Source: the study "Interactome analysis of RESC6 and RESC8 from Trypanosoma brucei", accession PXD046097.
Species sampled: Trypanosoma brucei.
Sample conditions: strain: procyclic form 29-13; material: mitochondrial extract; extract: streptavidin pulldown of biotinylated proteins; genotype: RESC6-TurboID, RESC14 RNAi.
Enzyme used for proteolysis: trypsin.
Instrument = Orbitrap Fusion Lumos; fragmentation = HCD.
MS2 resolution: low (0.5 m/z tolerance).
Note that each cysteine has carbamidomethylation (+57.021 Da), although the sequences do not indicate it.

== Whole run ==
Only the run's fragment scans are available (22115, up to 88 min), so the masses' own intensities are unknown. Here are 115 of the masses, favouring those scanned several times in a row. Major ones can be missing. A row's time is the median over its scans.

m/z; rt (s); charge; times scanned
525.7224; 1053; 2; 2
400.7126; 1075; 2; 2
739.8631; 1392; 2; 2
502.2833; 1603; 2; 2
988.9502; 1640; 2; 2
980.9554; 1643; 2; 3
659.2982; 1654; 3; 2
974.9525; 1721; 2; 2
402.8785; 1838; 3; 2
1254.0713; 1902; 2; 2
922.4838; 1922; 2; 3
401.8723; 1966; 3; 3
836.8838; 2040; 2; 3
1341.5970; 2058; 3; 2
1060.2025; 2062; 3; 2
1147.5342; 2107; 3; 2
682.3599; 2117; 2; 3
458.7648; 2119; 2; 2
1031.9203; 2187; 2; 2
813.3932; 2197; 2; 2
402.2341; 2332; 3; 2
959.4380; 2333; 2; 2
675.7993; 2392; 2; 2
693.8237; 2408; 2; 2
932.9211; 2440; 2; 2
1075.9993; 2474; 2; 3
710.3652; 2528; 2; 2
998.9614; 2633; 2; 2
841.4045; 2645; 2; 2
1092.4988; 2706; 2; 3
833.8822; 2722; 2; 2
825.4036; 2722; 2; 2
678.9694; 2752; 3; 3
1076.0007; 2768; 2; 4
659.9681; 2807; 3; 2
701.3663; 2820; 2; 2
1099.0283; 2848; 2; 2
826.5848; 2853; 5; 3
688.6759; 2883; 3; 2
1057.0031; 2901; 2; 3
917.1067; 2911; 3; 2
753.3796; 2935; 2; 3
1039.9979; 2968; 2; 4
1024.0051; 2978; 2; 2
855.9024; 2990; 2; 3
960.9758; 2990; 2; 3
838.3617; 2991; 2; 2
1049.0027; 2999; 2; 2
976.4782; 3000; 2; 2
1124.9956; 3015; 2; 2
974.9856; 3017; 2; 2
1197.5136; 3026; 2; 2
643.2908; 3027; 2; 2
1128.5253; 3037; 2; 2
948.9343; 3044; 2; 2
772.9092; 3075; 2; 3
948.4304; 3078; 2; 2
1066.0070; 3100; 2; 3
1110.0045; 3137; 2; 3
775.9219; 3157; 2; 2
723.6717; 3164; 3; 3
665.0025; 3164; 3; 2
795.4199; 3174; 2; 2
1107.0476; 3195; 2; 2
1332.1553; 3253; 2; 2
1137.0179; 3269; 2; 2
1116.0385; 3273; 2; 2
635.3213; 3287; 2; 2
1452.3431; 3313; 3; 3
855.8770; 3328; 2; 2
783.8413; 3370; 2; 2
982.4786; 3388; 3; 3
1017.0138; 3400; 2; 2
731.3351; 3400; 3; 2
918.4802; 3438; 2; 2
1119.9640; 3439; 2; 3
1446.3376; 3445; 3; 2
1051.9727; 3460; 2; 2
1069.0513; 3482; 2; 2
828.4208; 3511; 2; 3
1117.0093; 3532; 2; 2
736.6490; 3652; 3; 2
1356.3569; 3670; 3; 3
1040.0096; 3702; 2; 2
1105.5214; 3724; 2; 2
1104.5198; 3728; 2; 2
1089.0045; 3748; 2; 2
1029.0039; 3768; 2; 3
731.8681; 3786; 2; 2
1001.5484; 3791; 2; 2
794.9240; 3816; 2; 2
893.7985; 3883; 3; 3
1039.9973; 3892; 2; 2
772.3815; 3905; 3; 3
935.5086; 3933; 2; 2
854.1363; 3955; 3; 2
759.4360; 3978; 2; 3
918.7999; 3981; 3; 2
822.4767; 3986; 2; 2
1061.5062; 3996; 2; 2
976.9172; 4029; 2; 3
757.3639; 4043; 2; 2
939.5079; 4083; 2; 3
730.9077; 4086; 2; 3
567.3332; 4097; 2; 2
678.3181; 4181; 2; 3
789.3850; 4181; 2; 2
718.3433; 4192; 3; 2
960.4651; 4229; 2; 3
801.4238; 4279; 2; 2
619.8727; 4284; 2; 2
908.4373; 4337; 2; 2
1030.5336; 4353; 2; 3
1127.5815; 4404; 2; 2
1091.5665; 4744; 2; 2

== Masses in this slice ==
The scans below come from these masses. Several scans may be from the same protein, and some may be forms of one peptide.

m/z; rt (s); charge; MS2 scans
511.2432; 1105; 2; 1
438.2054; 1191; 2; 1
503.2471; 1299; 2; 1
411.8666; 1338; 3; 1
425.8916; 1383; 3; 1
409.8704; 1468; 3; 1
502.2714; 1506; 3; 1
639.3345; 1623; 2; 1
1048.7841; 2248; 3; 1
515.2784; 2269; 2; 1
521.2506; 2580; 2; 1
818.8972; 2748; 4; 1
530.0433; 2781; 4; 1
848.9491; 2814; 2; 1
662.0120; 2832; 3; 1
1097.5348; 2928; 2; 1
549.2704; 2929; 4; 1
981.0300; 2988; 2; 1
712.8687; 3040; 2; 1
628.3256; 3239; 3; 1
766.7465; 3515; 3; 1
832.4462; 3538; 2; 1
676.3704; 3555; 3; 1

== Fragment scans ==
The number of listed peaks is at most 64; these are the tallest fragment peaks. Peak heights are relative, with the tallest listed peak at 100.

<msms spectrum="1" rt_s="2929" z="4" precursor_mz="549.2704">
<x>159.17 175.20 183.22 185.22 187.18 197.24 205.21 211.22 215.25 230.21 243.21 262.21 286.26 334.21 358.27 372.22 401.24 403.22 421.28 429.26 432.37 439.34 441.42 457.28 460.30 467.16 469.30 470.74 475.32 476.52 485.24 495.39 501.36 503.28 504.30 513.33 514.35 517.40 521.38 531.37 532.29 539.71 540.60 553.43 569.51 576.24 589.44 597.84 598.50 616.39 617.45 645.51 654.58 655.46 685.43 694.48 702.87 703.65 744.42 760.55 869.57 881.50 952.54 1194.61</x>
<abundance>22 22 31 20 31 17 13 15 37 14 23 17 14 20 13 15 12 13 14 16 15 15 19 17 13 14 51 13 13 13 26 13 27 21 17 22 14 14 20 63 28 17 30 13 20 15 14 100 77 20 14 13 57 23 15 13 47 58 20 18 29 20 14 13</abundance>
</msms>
Call: ELFGEVDPLGGQAHKDYYR - very strong, 99%
From: Uncharacterized protein (30M24.380, Q586P5)
Matched peaks:
* 175.20 = y1
* 501.36 = y3
* 616.39 = y4
* 744.42 = y5
* 881.50 = y6
* 441.42 = y6++
* 952.54 = y7
* 569.51 = y9++
* 1194.61 = y10
* 597.84 = y10++
* 654.58 = y11++
* 702.87 = y12++
* 469.30 = y12+++
* 760.55 = y13++
* 540.60 = y14+++
* 243.21 = b2
* 576.24 = b5
* 372.22 = b3-H2O
* 429.26 = b4-H2O
* 869.57 = b8-H2O
* 215.25 = a2

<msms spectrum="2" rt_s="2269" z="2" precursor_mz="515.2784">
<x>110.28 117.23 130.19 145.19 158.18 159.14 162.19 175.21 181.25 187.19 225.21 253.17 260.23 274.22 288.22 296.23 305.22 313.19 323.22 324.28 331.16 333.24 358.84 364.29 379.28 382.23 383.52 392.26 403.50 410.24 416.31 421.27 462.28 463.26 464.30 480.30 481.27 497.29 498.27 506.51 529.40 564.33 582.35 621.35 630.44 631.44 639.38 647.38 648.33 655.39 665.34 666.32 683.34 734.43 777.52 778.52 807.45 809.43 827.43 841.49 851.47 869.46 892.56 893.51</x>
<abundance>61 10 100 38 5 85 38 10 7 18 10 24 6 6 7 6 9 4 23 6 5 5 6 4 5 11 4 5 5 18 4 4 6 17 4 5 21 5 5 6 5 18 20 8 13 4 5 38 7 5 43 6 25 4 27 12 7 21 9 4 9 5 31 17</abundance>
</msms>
Call: HDFTILQR - very strong, 99%
From: Uncharacterized protein (30M24.380, Q586P5)
Matched peaks:
* 175.21 = y1
* 416.31 = y3
* 529.40 = y4
* 630.44 = y5
* 777.52 = y6
* 892.56 = y7
* 253.17 = b2
* 158.18 = y1-NH3
* 382.23 = b3-H2O
* 225.21 = a2
* 506.51 = parent-H2O++
* 631.44 = y5 isotope
* 778.52 = y6 isotope
* 893.51 = y7 isotope

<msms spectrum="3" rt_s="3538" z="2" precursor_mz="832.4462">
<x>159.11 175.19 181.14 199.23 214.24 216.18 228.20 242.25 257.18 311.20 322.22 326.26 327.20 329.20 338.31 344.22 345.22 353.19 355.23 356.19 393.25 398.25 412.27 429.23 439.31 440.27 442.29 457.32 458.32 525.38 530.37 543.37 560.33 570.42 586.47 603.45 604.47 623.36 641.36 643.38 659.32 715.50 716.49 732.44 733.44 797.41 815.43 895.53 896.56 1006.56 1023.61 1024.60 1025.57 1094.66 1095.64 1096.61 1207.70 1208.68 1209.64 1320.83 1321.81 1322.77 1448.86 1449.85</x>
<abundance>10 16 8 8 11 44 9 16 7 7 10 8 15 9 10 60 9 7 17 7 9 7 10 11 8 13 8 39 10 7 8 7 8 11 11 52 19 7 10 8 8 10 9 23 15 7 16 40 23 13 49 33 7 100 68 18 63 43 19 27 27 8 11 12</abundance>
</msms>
Call: SQQLLAQYEPLAFR - very strong, 99%
From: Uncharacterized protein (Tb11.01.1930, Q383R2)
Matched peaks:
* 175.19 = y1
* 322.22 = y2
* 393.25 = y3
* 603.45 = y5
* 732.44 = y6
* 895.53 = y7
* 1023.61 = y8
* 1094.66 = y9
* 1207.70 = y10
* 1320.83 = y11
* 1448.86 = y12
* 216.18 = b2
* 344.22 = b3
* 457.32 = b4
* 570.42 = b5
* 641.36 = b6
* 586.47 = y5-NH3
* 715.50 = y6-NH3
* 1006.56 = y8-NH3
* 199.23 = b2-NH3
* 326.26 = b3-H2O
* 327.20 = b3-NH3
* 439.31 = b4-H2O
* 440.27 = b4-NH3
* 623.36 = b6-H2O
* 429.23 = a4
* 458.32 = b4 isotope
* 604.47 = y5 isotope
* 896.56 = y7 isotope
* 1024.60 = y8 isotope
* 1095.64 = y9 isotope
* 1208.68 = y10 isotope
* 1321.81 = y11 isotope
* 1449.85 = y12 isotope

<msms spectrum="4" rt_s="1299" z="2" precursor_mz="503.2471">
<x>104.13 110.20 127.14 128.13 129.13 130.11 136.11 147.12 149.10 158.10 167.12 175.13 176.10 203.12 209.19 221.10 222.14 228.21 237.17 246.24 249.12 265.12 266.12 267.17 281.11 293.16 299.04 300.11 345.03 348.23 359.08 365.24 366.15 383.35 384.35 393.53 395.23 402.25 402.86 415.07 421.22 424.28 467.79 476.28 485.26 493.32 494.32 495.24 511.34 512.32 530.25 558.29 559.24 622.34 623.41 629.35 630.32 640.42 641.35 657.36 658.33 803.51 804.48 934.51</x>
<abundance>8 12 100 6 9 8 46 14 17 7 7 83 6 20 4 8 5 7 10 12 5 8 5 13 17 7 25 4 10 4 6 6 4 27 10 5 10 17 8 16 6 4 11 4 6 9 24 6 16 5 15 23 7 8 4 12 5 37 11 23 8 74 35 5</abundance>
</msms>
Call: AMYEQHVK - very strong, 99%
From: Uncharacterized protein (30M24.380, Q586P5)
Matched peaks:
* 147.12 = y1
* 246.24 = y2
* 383.35 = y3
* 511.34 = y4
* 640.42 = y5
* 803.51 = y6
* 402.25 = y6++
* 934.51 = y7
* 467.79 = y7++
* 203.12 = b2
* 129.13 = y1-H2O
* 228.21 = y2-H2O
* 365.24 = y3-H2O
* 493.32 = y4-H2O
* 622.34 = y5-H2O
* 348.23 = b3-H2O
* 175.13 = a2
* 104.13 = immonium M
* 110.20 = immonium H
* 136.11 = immonium Y
* 384.35 = y3 isotope
* 512.32 = y4 isotope
* 641.35 = y5 isotope
* 804.48 = y6 isotope

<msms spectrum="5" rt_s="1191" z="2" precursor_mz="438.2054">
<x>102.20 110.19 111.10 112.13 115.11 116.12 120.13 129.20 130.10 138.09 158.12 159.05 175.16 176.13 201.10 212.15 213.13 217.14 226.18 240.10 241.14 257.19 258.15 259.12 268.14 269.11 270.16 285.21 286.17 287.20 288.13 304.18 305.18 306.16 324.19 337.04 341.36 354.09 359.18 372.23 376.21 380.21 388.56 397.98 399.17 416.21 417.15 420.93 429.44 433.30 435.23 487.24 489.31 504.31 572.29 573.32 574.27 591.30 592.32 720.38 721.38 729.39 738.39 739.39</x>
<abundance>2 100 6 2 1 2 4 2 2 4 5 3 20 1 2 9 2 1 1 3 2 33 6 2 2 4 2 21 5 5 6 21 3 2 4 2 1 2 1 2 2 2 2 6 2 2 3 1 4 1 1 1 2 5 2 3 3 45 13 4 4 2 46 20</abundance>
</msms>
Call: HFSAEER - very strong, 99%
From: Uncharacterized protein (30M24.380, Q586P5)
Matched peaks:
* 175.16 = y1
* 304.18 = y2
* 504.31 = y4
* 591.30 = y5
* 738.39 = y6
* 285.21 = b2
* 158.12 = y1-NH3
* 573.32 = y5-H2O
* 720.38 = y6-H2O
* 257.19 = a2
* 120.13 = immonium F
* 592.32 = y5 isotope
* 739.39 = y6 isotope

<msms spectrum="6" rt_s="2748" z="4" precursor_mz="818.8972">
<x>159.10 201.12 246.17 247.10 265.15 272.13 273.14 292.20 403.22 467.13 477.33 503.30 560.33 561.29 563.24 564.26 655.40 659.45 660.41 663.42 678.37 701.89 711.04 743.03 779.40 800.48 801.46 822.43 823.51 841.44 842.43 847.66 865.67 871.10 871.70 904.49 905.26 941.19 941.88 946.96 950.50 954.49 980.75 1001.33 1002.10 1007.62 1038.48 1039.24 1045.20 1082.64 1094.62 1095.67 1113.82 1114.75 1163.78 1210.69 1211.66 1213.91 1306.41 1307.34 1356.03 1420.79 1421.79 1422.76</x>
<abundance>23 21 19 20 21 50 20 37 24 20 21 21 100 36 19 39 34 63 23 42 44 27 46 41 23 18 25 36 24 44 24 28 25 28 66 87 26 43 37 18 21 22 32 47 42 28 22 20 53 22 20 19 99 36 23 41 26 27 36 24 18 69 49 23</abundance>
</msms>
Call: AAEYQVANTVHESESVHPIQQLYNSGGTSR - very strong, 99%
From: Uncharacterized protein (30M24.380, Q586P5)
Matched peaks:
* 477.33 = y5
* 564.26 = y6
* 678.37 = y7
* 841.44 = y8
* 954.49 = y9
* 1082.64 = y10
* 1210.69 = y11
* 1420.79 = y13
* 711.04 = y13++
* 779.40 = y14++
* 980.75 = y18++
* 1045.20 = y19++
* 1113.82 = y20++
* 743.03 = y20+++
* 1213.91 = y22++
* 847.66 = y23+++
* 1306.41 = y24++
* 871.10 = y24+++
* 1356.03 = y25++
* 946.96 = y26+++
* 1001.33 = y27+++
* 272.13 = b3
* 563.24 = b5
* 403.22 = y4-NH3
* 842.43 = y8 isotope
* 1211.66 = y11 isotope
* 1421.79 = y13 isotope

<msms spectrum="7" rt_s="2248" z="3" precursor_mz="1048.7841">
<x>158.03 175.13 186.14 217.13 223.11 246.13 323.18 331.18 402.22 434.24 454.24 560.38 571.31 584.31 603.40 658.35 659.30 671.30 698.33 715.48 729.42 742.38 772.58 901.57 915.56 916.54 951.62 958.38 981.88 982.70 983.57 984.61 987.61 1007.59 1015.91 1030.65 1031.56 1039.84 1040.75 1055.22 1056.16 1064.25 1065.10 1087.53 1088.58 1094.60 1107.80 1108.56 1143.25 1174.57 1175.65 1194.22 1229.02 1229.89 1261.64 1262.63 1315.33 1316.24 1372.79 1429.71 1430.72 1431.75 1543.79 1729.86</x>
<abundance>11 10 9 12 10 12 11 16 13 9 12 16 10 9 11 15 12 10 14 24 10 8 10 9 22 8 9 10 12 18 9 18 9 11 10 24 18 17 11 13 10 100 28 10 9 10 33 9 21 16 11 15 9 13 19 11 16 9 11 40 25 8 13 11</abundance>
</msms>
Call: SENANGDATASPGATAGENPASSGDWASHMQR - very strong, 99%
From: Uncharacterized protein (30M24.380, Q586P5)
Matched peaks:
* 175.13 = y1
* 434.24 = y3
* 571.31 = y4
* 658.35 = y5
* 729.42 = y6
* 915.56 = y7
* 1030.65 = y8
* 1087.53 = y9
* 1174.57 = y10
* 1261.64 = y11
* 1429.71 = y13
* 715.48 = y13++
* 1543.79 = y14
* 772.58 = y14++
* 1729.86 = y16
* 951.62 = y18++
* 1015.91 = y20++
* 1064.25 = y21++
* 1107.80 = y22++
* 1143.25 = y23++
* 1229.02 = y25++
* 1315.33 = y27++
* 217.13 = b2
* 331.18 = b3
* 402.22 = b4
* 1055.22 = y21-H2O++
* 671.30 = b7-NH3
* 742.38 = b8-NH3
* 916.54 = y7 isotope
* 1031.56 = y8 isotope
* 1175.65 = y10 isotope
* 1262.63 = y11 isotope
* 1430.72 = y13 isotope

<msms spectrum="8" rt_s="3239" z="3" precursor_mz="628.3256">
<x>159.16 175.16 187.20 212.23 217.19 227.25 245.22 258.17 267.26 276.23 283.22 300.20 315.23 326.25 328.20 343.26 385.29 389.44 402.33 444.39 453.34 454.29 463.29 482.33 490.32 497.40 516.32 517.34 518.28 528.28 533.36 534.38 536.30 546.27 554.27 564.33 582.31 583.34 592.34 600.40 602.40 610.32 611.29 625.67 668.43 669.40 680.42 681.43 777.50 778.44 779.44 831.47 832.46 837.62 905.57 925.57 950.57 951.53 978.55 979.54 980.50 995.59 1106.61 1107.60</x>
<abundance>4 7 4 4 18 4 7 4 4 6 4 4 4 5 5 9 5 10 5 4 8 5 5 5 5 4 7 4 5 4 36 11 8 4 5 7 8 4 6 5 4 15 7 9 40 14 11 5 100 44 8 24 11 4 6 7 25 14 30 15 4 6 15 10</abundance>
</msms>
Call: GERPLDYFKPFPNFR - very strong, 99%
From: Uncharacterized protein (30M24.380, Q586P5)
Matched peaks:
* 175.16 = y1
* 533.36 = y4
* 267.26 = y4++
* 680.42 = y5
* 777.50 = y6
* 389.44 = y6++
* 905.57 = y7
* 453.34 = y7++
* 187.20 = b2
* 343.26 = b3
* 668.43 = b6
* 831.47 = b7
* 978.55 = b8
* 1106.61 = b9
* 602.40 = b10++
* 516.32 = y4-NH3
* 326.25 = b3-NH3
* 159.16 = a2
* 315.23 = a3
* 950.57 = a8
* 534.38 = y4 isotope
* 669.40 = b6 isotope
* 681.43 = y5 isotope
* 778.44 = y6 isotope
* 832.46 = b7 isotope
* 979.54 = b8 isotope
* 1107.60 = b9 isotope

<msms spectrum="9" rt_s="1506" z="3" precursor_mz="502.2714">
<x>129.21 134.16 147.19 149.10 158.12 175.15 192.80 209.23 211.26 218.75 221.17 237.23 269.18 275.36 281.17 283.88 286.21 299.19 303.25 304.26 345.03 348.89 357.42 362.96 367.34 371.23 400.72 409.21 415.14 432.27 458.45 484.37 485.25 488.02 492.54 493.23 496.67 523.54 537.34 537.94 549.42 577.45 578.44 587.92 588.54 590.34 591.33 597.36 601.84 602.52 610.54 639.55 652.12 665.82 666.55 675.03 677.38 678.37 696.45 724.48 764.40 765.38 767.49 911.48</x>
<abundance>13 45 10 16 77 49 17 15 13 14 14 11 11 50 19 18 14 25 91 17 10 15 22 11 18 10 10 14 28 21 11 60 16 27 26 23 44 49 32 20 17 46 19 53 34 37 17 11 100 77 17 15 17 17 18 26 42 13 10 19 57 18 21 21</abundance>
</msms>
Call: ARRPIFSSSAEQR - very strong, 99%
From: Uncharacterized protein (30M24.380, Q586P5)
Matched peaks:
* 175.15 = y1
* 303.25 = y2
* 432.27 = y3
* 590.34 = y5
* 677.38 = y6
* 764.40 = y7
* 911.48 = y8
* 639.55 = y11++
* 192.80 = b3++
* 371.23 = b6++
* 458.45 = b8++
* 537.34 = b10++
* 601.84 = b11++
* 665.82 = b12++
* 158.12 = y1-NH3
* 286.21 = y2-NH3
* 496.67 = parent-H2O+++
* 591.33 = y5 isotope
* 678.37 = y6 isotope
* 765.38 = y7 isotope

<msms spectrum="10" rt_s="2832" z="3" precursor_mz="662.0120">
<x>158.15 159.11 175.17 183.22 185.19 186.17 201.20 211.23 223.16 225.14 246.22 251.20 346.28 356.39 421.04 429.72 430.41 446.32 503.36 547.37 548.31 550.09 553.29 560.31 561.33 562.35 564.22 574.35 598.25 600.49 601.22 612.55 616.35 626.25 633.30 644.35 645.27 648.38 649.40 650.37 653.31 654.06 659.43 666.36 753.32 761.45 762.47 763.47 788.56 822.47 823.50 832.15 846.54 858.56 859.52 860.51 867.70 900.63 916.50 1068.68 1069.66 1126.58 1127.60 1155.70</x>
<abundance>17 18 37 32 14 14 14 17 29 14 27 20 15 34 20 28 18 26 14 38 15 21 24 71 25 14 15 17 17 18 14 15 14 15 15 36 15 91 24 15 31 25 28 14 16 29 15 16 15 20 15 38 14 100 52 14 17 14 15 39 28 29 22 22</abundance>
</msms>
Call: YSIAEQHSPLPLTTGVDR - very strong, 99%
From: Uncharacterized protein (30M24.380, Q586P5)
Matched peaks:
* 175.17 = y1
* 446.32 = y4
* 547.37 = y5
* 648.38 = y6
* 761.45 = y7
* 858.56 = y8
* 1068.68 = y10
* 1155.70 = y11
* 867.70 = y16++
* 251.20 = b2
* 916.50 = b8
* 1126.58 = b10
* 612.55 = b11++
* 158.15 = y1-NH3
* 223.16 = a2
* 564.22 = b5 or b10++
* 548.31 = y5 isotope
* 649.40 = y6 isotope
* 762.47 = y7 isotope
* 859.52 = y8 isotope
* 1069.66 = y10 isotope
* 1127.60 = b10 isotope

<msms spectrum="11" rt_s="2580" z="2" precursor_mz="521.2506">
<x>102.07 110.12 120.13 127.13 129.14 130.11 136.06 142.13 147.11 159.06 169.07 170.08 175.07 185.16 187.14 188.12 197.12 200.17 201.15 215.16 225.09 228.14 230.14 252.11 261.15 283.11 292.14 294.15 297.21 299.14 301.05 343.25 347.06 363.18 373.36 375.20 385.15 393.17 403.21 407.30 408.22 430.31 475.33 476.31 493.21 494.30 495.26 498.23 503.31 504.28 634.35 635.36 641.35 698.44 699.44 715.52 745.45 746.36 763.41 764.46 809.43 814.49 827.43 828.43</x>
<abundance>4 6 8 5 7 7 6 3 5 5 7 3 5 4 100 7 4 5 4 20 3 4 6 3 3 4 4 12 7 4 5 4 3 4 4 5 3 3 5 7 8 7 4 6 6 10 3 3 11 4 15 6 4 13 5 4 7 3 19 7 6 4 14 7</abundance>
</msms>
Call: DVEGFSLM[Oxidation]K - very strong, 99%
From: Uncharacterized protein (30M24.380, Q586P5)
Matched peaks:
* 147.11 = y1
* 294.15 = y2
* 407.30 = y3
* 494.30 = y4
* 641.35 = y5
* 698.44 = y6
* 827.43 = y7
* 215.16 = b2
* 635.36 = b6
* 129.14 = y1-H2O
* 130.11 = y1-NH3
* 476.31 = y4-H2O
* 809.43 = y7-H2O
* 197.12 = b2-H2O
* 187.14 = a2
* 120.13 = immonium F
* 495.26 = y4 isotope
* 699.44 = y6 isotope
* 828.43 = y7 isotope

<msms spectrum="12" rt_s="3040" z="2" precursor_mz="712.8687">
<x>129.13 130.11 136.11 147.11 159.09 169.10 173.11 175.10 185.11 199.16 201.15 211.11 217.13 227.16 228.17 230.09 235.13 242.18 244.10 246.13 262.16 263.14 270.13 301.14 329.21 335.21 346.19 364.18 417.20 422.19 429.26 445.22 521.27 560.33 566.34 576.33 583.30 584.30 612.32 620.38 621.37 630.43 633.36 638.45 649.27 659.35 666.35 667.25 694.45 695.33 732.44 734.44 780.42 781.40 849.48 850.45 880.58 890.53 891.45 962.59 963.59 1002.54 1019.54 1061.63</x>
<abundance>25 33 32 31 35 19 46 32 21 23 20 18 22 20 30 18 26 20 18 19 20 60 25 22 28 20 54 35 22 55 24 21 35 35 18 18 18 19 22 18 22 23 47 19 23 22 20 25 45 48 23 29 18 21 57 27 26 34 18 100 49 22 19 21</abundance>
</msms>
Call: FDTVLDNVVSTSK - very strong, 99%
From: Delta-6 fatty acid desaturase, putative (Tb10.6k15.3610, Q38AQ3)
Matched peaks:
* 147.11 = y1
* 335.21 = y3
* 422.19 = y4
* 521.27 = y5
* 620.38 = y6
* 734.44 = y7
* 849.48 = y8
* 962.59 = y9
* 1061.63 = y10
* 263.14 = b2
* 364.18 = b3
* 576.33 = b5
* 129.13 = y1-H2O
* 130.11 = y1-NH3
* 217.13 = y2-NH3
* 346.19 = b3-H2O
* 445.22 = b4-H2O
* 235.13 = a2
* 850.45 = y8 isotope
* 963.59 = y9 isotope

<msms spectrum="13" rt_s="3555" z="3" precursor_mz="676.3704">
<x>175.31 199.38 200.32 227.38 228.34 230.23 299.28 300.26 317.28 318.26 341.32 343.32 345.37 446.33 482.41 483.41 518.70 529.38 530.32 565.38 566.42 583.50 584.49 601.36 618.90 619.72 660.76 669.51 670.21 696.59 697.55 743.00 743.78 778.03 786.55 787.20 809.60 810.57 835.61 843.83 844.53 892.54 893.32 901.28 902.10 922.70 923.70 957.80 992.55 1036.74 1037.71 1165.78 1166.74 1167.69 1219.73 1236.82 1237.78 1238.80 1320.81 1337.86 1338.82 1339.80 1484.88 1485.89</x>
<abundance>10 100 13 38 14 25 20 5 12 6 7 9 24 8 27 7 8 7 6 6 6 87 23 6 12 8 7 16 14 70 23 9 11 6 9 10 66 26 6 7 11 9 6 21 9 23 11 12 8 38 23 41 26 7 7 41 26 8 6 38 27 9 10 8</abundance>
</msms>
Call: ILNDSFTAENLLITHGLR - very strong, 99%
From: Uncharacterized protein (30M24.380, Q586P5)
Matched peaks:
* 175.31 = y1
* 345.37 = y3
* 482.41 = y4
* 696.59 = y6
* 809.60 = y7
* 922.70 = y8
* 1036.74 = y9
* 1165.78 = y10
* 1236.82 = y11
* 618.90 = y11++
* 1337.86 = y12
* 669.51 = y12++
* 1484.88 = y13
* 743.00 = y13++
* 786.55 = y14++
* 901.28 = y16++
* 957.80 = y17++
* 227.38 = b2
* 341.32 = b3
* 565.38 = y5-H2O
* 1219.73 = y11-NH3
* 1320.81 = y12-NH3
* 199.38 = a2
* 583.50 = y5 or y10++
* 483.41 = y4 isotope
* 697.55 = y6 isotope
* 810.57 = y7 isotope
* 923.70 = y8 isotope
* 1037.71 = y9 isotope
* 1166.74 = y10 isotope
* 1237.78 = y11 isotope
* 1338.82 = y12 isotope
* 1485.89 = y13 isotope

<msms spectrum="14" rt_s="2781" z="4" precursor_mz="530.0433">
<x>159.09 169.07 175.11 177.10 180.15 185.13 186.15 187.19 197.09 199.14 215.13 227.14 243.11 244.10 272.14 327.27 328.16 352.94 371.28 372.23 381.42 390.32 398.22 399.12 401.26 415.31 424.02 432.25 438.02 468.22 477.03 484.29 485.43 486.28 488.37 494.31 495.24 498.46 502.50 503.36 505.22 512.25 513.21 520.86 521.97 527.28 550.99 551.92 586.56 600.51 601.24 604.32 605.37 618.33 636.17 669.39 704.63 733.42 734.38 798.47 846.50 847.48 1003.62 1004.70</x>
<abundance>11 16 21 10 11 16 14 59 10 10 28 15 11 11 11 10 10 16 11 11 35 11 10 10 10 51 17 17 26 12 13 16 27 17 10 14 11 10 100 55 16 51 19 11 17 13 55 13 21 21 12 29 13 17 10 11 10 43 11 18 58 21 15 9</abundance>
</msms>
Call: RLALLHGLEPVANETAQER - very strong, 99%
From: Uncharacterized protein (30M24.380, Q586P5)
Matched peaks:
* 175.11 = y1
* 432.25 = y3
* 604.32 = y5
* 733.42 = y6
* 847.48 = y7
* 352.94 = b6++
* 381.42 = b7++
* 438.02 = b8++
* 1003.62 = b9
* 502.50 = b9++
* 550.99 = b10++
* 600.51 = b11++
* 636.17 = b12++
* 605.37 = y5 isotope
* 734.38 = y6 isotope
* 1004.70 = b9 isotope

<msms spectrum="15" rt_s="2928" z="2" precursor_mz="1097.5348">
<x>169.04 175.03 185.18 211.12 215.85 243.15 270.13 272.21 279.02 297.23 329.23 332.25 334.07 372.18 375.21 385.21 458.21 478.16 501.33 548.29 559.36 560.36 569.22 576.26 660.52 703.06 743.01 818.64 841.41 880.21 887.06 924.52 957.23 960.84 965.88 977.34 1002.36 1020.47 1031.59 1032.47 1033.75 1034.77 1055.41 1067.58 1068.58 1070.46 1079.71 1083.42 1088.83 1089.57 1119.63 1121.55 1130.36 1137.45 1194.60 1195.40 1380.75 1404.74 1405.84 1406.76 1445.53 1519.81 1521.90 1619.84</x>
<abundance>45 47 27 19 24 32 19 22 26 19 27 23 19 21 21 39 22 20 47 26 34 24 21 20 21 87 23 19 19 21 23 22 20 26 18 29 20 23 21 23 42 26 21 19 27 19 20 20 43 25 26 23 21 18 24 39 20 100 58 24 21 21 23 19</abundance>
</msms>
Same neutral mass as scan 1, at another charge and at about the same time. Shared peaks include that scan's b2, b5, y1, y3, y9++, y10 and y12++.
Call: ELFGEVDPLGGQAHKDYYR - very strong, 99%
From: Uncharacterized protein (30M24.380, Q586P5)
Matched peaks:
* 175.03 = y1
* 501.33 = y3
* 1137.45 = y9
* 569.22 = y9++
* 1194.60 = y10
* 1404.74 = y12
* 703.06 = y12++
* 1519.81 = y13
* 243.15 = b2
* 576.26 = b5
* 372.18 = b3-H2O
* 548.29 = a5
* 1088.83 = parent-H2O++
* 1405.84 = y12 isotope

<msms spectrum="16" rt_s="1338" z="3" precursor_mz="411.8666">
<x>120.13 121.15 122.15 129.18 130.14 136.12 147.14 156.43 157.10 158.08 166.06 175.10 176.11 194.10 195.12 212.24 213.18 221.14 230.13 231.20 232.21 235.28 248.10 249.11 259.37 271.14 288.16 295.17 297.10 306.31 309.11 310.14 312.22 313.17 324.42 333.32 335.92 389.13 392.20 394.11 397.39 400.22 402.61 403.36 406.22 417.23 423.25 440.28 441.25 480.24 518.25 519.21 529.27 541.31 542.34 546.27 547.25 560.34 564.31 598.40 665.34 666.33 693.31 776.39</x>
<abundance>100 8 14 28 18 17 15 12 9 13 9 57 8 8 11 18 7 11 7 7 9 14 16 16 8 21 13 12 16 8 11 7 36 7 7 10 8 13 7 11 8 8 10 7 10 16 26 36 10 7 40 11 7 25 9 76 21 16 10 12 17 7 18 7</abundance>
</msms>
Call: MREEFTQHR - very strong, 99%
From: Uncharacterized protein (30M24.380, Q586P5)
Matched peaks:
* 175.10 = y1
* 312.22 = y2
* 440.28 = y3
* 541.31 = y4
* 288.16 = b2
* 417.23 = b3
* 546.27 = b4
* 693.31 = b5
* 158.08 = y1-NH3
* 295.17 = y2-NH3
* 423.25 = y3-NH3
* 529.27 = b4-NH3
* 776.39 = b6-H2O
* 271.14 = y4++ or b2-NH3
* 400.22 = b3-NH3 or y6-H2O++
* 406.22 = parent-H2O+++
* 120.13 = immonium F
* 441.25 = y3 isotope
* 542.34 = y4 isotope
* 547.25 = b4 isotope

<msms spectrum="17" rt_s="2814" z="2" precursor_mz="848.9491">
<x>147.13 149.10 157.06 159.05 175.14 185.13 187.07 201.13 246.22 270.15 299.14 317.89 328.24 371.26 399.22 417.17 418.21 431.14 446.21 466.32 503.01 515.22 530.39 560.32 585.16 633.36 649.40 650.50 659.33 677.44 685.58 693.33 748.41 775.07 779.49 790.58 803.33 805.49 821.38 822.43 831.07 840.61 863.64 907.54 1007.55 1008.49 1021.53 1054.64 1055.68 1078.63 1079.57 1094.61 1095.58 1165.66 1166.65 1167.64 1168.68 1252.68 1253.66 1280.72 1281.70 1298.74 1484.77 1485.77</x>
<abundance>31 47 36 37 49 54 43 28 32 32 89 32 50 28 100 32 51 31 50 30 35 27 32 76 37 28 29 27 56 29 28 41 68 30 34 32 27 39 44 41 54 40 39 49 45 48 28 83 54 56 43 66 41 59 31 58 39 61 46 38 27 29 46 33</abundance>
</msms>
Call: IVDAMLFQQNAYRK - very strong, 99%
From: Uncharacterized protein (30M24.380, Q586P5)
Matched peaks:
* 147.13 = y1
* 466.32 = y3
* 779.49 = y6
* 907.54 = y7
* 1054.64 = y8
* 1167.64 = y9
* 1298.74 = y10
* 685.58 = y11++
* 1484.77 = y12
* 328.24 = b3
* 399.22 = b4
* 530.39 = b5
* 790.58 = b7
* 633.36 = y5-H2O
* 185.13 = a2
* 371.26 = a4
* 1055.68 = y8 isotope
* 1168.68 = y9 isotope
* 1485.77 = y12 isotope

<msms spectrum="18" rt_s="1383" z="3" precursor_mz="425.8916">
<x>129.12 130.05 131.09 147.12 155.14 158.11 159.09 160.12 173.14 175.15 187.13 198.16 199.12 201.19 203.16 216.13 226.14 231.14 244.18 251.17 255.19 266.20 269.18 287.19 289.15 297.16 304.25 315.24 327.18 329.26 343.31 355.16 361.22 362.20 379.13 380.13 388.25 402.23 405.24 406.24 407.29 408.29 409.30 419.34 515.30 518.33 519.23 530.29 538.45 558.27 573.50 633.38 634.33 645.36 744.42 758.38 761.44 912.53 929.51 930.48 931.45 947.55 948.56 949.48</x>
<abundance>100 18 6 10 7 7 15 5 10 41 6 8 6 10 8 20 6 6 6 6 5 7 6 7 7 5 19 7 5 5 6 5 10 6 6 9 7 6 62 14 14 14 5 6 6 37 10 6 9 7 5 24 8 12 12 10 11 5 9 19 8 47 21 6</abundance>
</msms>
Call: LSKGEQDLTER - very strong, 99%
From: Uncharacterized protein (30M24.380, Q586P5)
Matched peaks:
* 175.15 = y1
* 304.25 = y2
* 405.24 = y3
* 203.16 = y3++
* 518.33 = y4
* 633.38 = y5
* 761.44 = y6
* 947.55 = y8
* 538.45 = y9++
* 201.19 = b2
* 329.26 = b3
* 515.30 = b5
* 758.38 = b7
* 380.13 = b7++
* 158.11 = y1-NH3
* 287.19 = y2-NH3
* 744.42 = y6-NH3
* 929.51 = y8-H2O
* 930.48 = y8-NH3
* 173.14 = a2
* 406.24 = y3 isotope
* 519.23 = y4 isotope
* 634.33 = y5 isotope
* 931.45 = y8-NH3 isotope
* 948.56 = y8 isotope

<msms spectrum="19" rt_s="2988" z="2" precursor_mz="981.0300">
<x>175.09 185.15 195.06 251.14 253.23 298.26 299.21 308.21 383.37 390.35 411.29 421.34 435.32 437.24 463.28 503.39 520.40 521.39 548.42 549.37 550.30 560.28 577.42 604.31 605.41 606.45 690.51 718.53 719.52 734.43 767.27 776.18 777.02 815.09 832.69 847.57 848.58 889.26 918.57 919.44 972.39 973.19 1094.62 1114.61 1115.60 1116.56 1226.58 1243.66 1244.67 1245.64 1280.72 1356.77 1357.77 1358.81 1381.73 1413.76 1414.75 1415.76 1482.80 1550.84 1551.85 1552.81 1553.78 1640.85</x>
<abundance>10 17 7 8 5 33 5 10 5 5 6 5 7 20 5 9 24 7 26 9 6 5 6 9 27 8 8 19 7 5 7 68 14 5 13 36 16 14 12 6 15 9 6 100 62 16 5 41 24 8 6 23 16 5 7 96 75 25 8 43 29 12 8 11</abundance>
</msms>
Compared with scan 14, this peptide measures about 156.10 Da lighter. The peaks in common include scan 14's y1 and y5. Shifted by that mass: scan 14's b9 to 847.57 (b8 here).
Call: LALLHGLEPVANETAQER - very strong, 99%
From: Uncharacterized protein (30M24.380, Q586P5)
Matched peaks:
* 175.09 = y1
* 503.39 = y4
* 604.31 = y5
* 918.57 = y8
* 1114.61 = y10
* 1243.66 = y11
* 1356.77 = y12
* 1413.76 = y13
* 1550.84 = y14
* 776.18 = y14++
* 832.69 = y15++
* 889.26 = y16++
* 185.15 = b2
* 298.26 = b3
* 411.29 = b4
* 548.42 = b5
* 605.41 = b6
* 718.53 = b7
* 847.57 = b8
* 1226.58 = y11-NH3
* 1640.85 = b16-NH3
* 383.37 = a4
* 520.40 = a5
* 577.42 = a6
* 690.51 = a7
* 972.39 = parent-H2O++
* 549.37 = b5 isotope
* 606.45 = b6 isotope
* 719.52 = b7 isotope
* 848.58 = b8 isotope
* 919.44 = y8 isotope
* 1115.60 = y10 isotope
* 1244.67 = y11 isotope
* 1414.75 = y13 isotope
* 1551.85 = y14 isotope

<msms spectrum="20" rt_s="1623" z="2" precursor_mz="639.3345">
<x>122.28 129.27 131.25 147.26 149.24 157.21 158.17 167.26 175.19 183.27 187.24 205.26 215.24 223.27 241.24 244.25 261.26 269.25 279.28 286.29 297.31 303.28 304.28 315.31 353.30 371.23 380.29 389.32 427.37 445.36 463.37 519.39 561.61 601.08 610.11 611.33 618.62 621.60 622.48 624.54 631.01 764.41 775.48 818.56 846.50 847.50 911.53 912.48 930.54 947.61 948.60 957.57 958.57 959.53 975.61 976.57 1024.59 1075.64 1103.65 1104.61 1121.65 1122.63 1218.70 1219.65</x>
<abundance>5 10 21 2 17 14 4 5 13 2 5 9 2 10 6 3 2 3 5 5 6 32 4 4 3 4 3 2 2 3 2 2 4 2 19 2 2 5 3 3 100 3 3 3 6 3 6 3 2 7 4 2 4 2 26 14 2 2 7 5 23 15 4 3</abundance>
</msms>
Compared with scan 9, this peptide measures about 227.14 Da lighter. Recurring here: scan 9's y1, y2, y7 and y8.
Call: RPIFSSSAEQR - very strong, 99%
From: Uncharacterized protein (30M24.380, Q586P5)
Matched peaks:
* 175.19 = y1
* 303.28 = y2
* 764.41 = y7
* 911.53 = y8
* 1024.59 = y9
* 1121.65 = y10
* 775.48 = b7
* 846.50 = b8
* 975.61 = b9
* 157.21 = y1-H2O
* 286.29 = y2-NH3
* 957.57 = b9-H2O
* 958.57 = b9-NH3
* 129.27 = a1
* 818.56 = a8
* 947.61 = a9
* 1075.64 = a10
* 847.50 = b8 isotope
* 912.48 = y8 isotope
* 959.53 = b9-NH3 isotope
* 976.57 = b9 isotope
* 1122.63 = y10 isotope

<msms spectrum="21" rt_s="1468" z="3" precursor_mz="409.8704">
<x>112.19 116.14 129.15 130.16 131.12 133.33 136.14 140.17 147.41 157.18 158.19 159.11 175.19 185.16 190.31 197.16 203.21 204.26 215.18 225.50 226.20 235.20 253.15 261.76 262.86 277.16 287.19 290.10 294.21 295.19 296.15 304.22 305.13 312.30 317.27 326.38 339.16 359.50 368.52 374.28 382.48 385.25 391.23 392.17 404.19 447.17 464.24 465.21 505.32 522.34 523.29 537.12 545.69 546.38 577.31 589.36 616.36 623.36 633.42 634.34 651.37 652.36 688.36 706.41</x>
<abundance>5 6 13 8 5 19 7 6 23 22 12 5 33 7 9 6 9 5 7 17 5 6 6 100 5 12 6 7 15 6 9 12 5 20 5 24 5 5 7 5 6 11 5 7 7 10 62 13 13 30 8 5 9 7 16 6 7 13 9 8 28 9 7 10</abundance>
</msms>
Call: HRLDEICER - very strong, 99%
From: Uncharacterized protein (30M24.380, Q586P5)
Matched peaks:
* 175.19 = y1
* 304.22 = y2
* 464.24 = y3
* 577.31 = y4
* 706.41 = y5
* 545.69 = y8++
* 294.21 = b2
* 522.34 = b4
* 261.76 = b4++
* 651.37 = b5
* 326.38 = b5++
* 157.18 = y1-H2O
* 287.19 = y2-NH3
* 447.17 = y3-NH3
* 688.36 = y5-H2O
* 277.16 = b2-NH3
* 465.21 = y3 isotope
* 523.29 = b4 isotope
* 652.36 = b5 isotope

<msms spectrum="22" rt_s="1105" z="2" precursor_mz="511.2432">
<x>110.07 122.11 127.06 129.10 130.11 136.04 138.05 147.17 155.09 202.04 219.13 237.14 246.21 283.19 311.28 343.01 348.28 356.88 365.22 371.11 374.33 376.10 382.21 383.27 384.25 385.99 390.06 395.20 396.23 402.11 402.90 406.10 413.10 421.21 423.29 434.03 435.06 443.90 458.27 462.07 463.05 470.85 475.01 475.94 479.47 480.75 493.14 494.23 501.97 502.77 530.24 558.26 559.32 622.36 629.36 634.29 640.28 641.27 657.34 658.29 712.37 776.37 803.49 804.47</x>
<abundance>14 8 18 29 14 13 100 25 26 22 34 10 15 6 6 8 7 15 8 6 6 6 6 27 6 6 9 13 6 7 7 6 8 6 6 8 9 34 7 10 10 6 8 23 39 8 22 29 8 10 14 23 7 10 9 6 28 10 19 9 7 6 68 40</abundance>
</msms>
Relative to scan 4, this peptide measures about 15.99 Da heavier. Recurring here: scan 4's y1, y2, y3, y5 and y6. Shifted by that mass, divided by the ion's charge: scan 4's b2 to 219.13, y7++ to 475.94.
Call: AM[Oxidation]YEQHVK - very strong, 99%
From: Uncharacterized protein (30M24.380, Q586P5)
Matched peaks:
* 147.17 = y1
* 246.21 = y2
* 383.27 = y3
* 640.28 = y5
* 803.49 = y6
* 475.94 = y7++
* 219.13 = b2
* 382.21 = b3
* 776.37 = b6
* 129.10 = y1-H2O
* 365.22 = y3-H2O
* 493.14 = b4-H2O
* 110.07 = immonium H
* 136.04 = immonium Y
* 384.25 = y3 isotope
* 641.27 = y5 isotope
* 804.47 = y6 isotope

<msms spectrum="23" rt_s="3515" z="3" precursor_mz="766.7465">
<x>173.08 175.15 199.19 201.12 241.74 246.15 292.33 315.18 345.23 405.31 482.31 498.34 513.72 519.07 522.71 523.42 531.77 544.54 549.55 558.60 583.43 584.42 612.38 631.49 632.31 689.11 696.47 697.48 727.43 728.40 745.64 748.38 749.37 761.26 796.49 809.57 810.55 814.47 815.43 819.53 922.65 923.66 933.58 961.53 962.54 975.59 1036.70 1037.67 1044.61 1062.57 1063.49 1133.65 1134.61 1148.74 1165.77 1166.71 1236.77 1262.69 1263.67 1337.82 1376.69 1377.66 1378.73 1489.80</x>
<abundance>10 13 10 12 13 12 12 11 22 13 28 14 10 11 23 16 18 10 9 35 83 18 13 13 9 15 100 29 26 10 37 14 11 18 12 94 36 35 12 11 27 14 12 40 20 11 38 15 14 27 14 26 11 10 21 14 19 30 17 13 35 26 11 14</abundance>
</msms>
Against scan 13, this peptide measures about 271.13 Da heavier. The peaks in common include that scan's y4, y6, y7, y8, y9, y10, y11 and y12. Shifted by that mass: scan 13's b2 to 498.34 (b4 here), b3 to 612.38 (b5 here).
Call: DRILNDSFTAENLLITHGLR - very strong, 99%
From: Uncharacterized protein (30M24.380, Q586P5)
Matched peaks:
* 175.15 = y1
* 345.23 = y3
* 482.31 = y4
* 241.74 = y4++
* 583.43 = y5
* 292.33 = y5++
* 696.47 = y6
* 809.57 = y7
* 405.31 = y7++
* 922.65 = y8
* 1036.70 = y9
* 1165.77 = y10
* 1236.77 = y11
* 1337.82 = y12
* 498.34 = b4
* 612.38 = b5
* 727.43 = b6
* 814.47 = b7
* 961.53 = b8
* 531.77 = b9++
* 1133.65 = b10
* 1262.69 = b11
* 1376.69 = b12
* 689.11 = b12++
* 1489.80 = b13
* 745.64 = b13++
* 1148.74 = y10-NH3
* 796.49 = b7-H2O
* 1044.61 = b9-H2O
* 558.60 = b10-H2O++
* 933.58 = a8
* 1062.57 = b9 or b19++
* 697.48 = y6 isotope
* 728.40 = b6 isotope
* 810.55 = y7 isotope
* 815.43 = b7 isotope
* 923.66 = y8 isotope
* 962.54 = b8 isotope
* 1037.67 = y9 isotope
* 1134.61 = b10 isotope
* 1166.71 = y10 isotope
* 1263.67 = b11 isotope
* 1377.66 = b12 isotope

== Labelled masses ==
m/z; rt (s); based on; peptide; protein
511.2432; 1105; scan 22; AM[Oxidation]YEQHVK; 30M24.380
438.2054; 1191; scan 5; HFSAEER; 30M24.380
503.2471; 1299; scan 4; AMYEQHVK; 30M24.380
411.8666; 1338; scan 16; MREEFTQHR; 30M24.380
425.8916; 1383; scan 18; LSKGEQDLTER; 30M24.380
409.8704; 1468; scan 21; HRLDEICER; 30M24.380
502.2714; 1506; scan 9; ARRPIFSSSAEQR; 30M24.380
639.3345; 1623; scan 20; RPIFSSSAEQR; 30M24.380
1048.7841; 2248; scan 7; SENANGDATASPGATAGENPASSGDWASHMQR; 30M24.380
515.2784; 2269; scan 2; HDFTILQR; 30M24.380
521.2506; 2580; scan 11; DVEGFSLM[Oxidation]K; 30M24.380
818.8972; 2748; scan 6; AAEYQVANTVHESESVHPIQQLYNSGGTSR; 30M24.380
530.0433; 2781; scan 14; RLALLHGLEPVANETAQER; 30M24.380
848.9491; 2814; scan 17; IVDAMLFQQNAYRK; 30M24.380
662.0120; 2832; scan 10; YSIAEQHSPLPLTTGVDR; 30M24.380
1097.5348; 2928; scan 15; ELFGEVDPLGGQAHKDYYR; 30M24.380
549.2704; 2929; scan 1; ELFGEVDPLGGQAHKDYYR; 30M24.380
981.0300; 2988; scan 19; LALLHGLEPVANETAQER; 30M24.380
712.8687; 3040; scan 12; FDTVLDNVVSTSK; Delta-6 fatty acid desaturase, putative (Q38AQ3)
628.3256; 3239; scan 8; GERPLDYFKPFPNFR; 30M24.380
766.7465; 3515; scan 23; DRILNDSFTAENLLITHGLR; 30M24.380
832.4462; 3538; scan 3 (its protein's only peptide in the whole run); SQQLLAQYEPLAFR; Uncharacterized protein (Q383R2) (rests on one peptide)
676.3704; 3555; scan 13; ILNDSFTAENLLITHGLR; 30M24.380

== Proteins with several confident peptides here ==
- Scans 1, 2, 4, 5, 6, 7, 8, 9, 10, 11, 13, 14, 15, 16, 17, 18, 19, 20, 21, 22 and 23: 19 peptides of Uncharacterized protein (30M24.380, Q586P5). These scans cover residues 47-97, 146-154, 174-203, 215-232, 243-262, 267-274, 407-420, 456-466, 491-505, 515-523, 546-564, 569-577, 691-705 and 880-892 of its 1181 residues.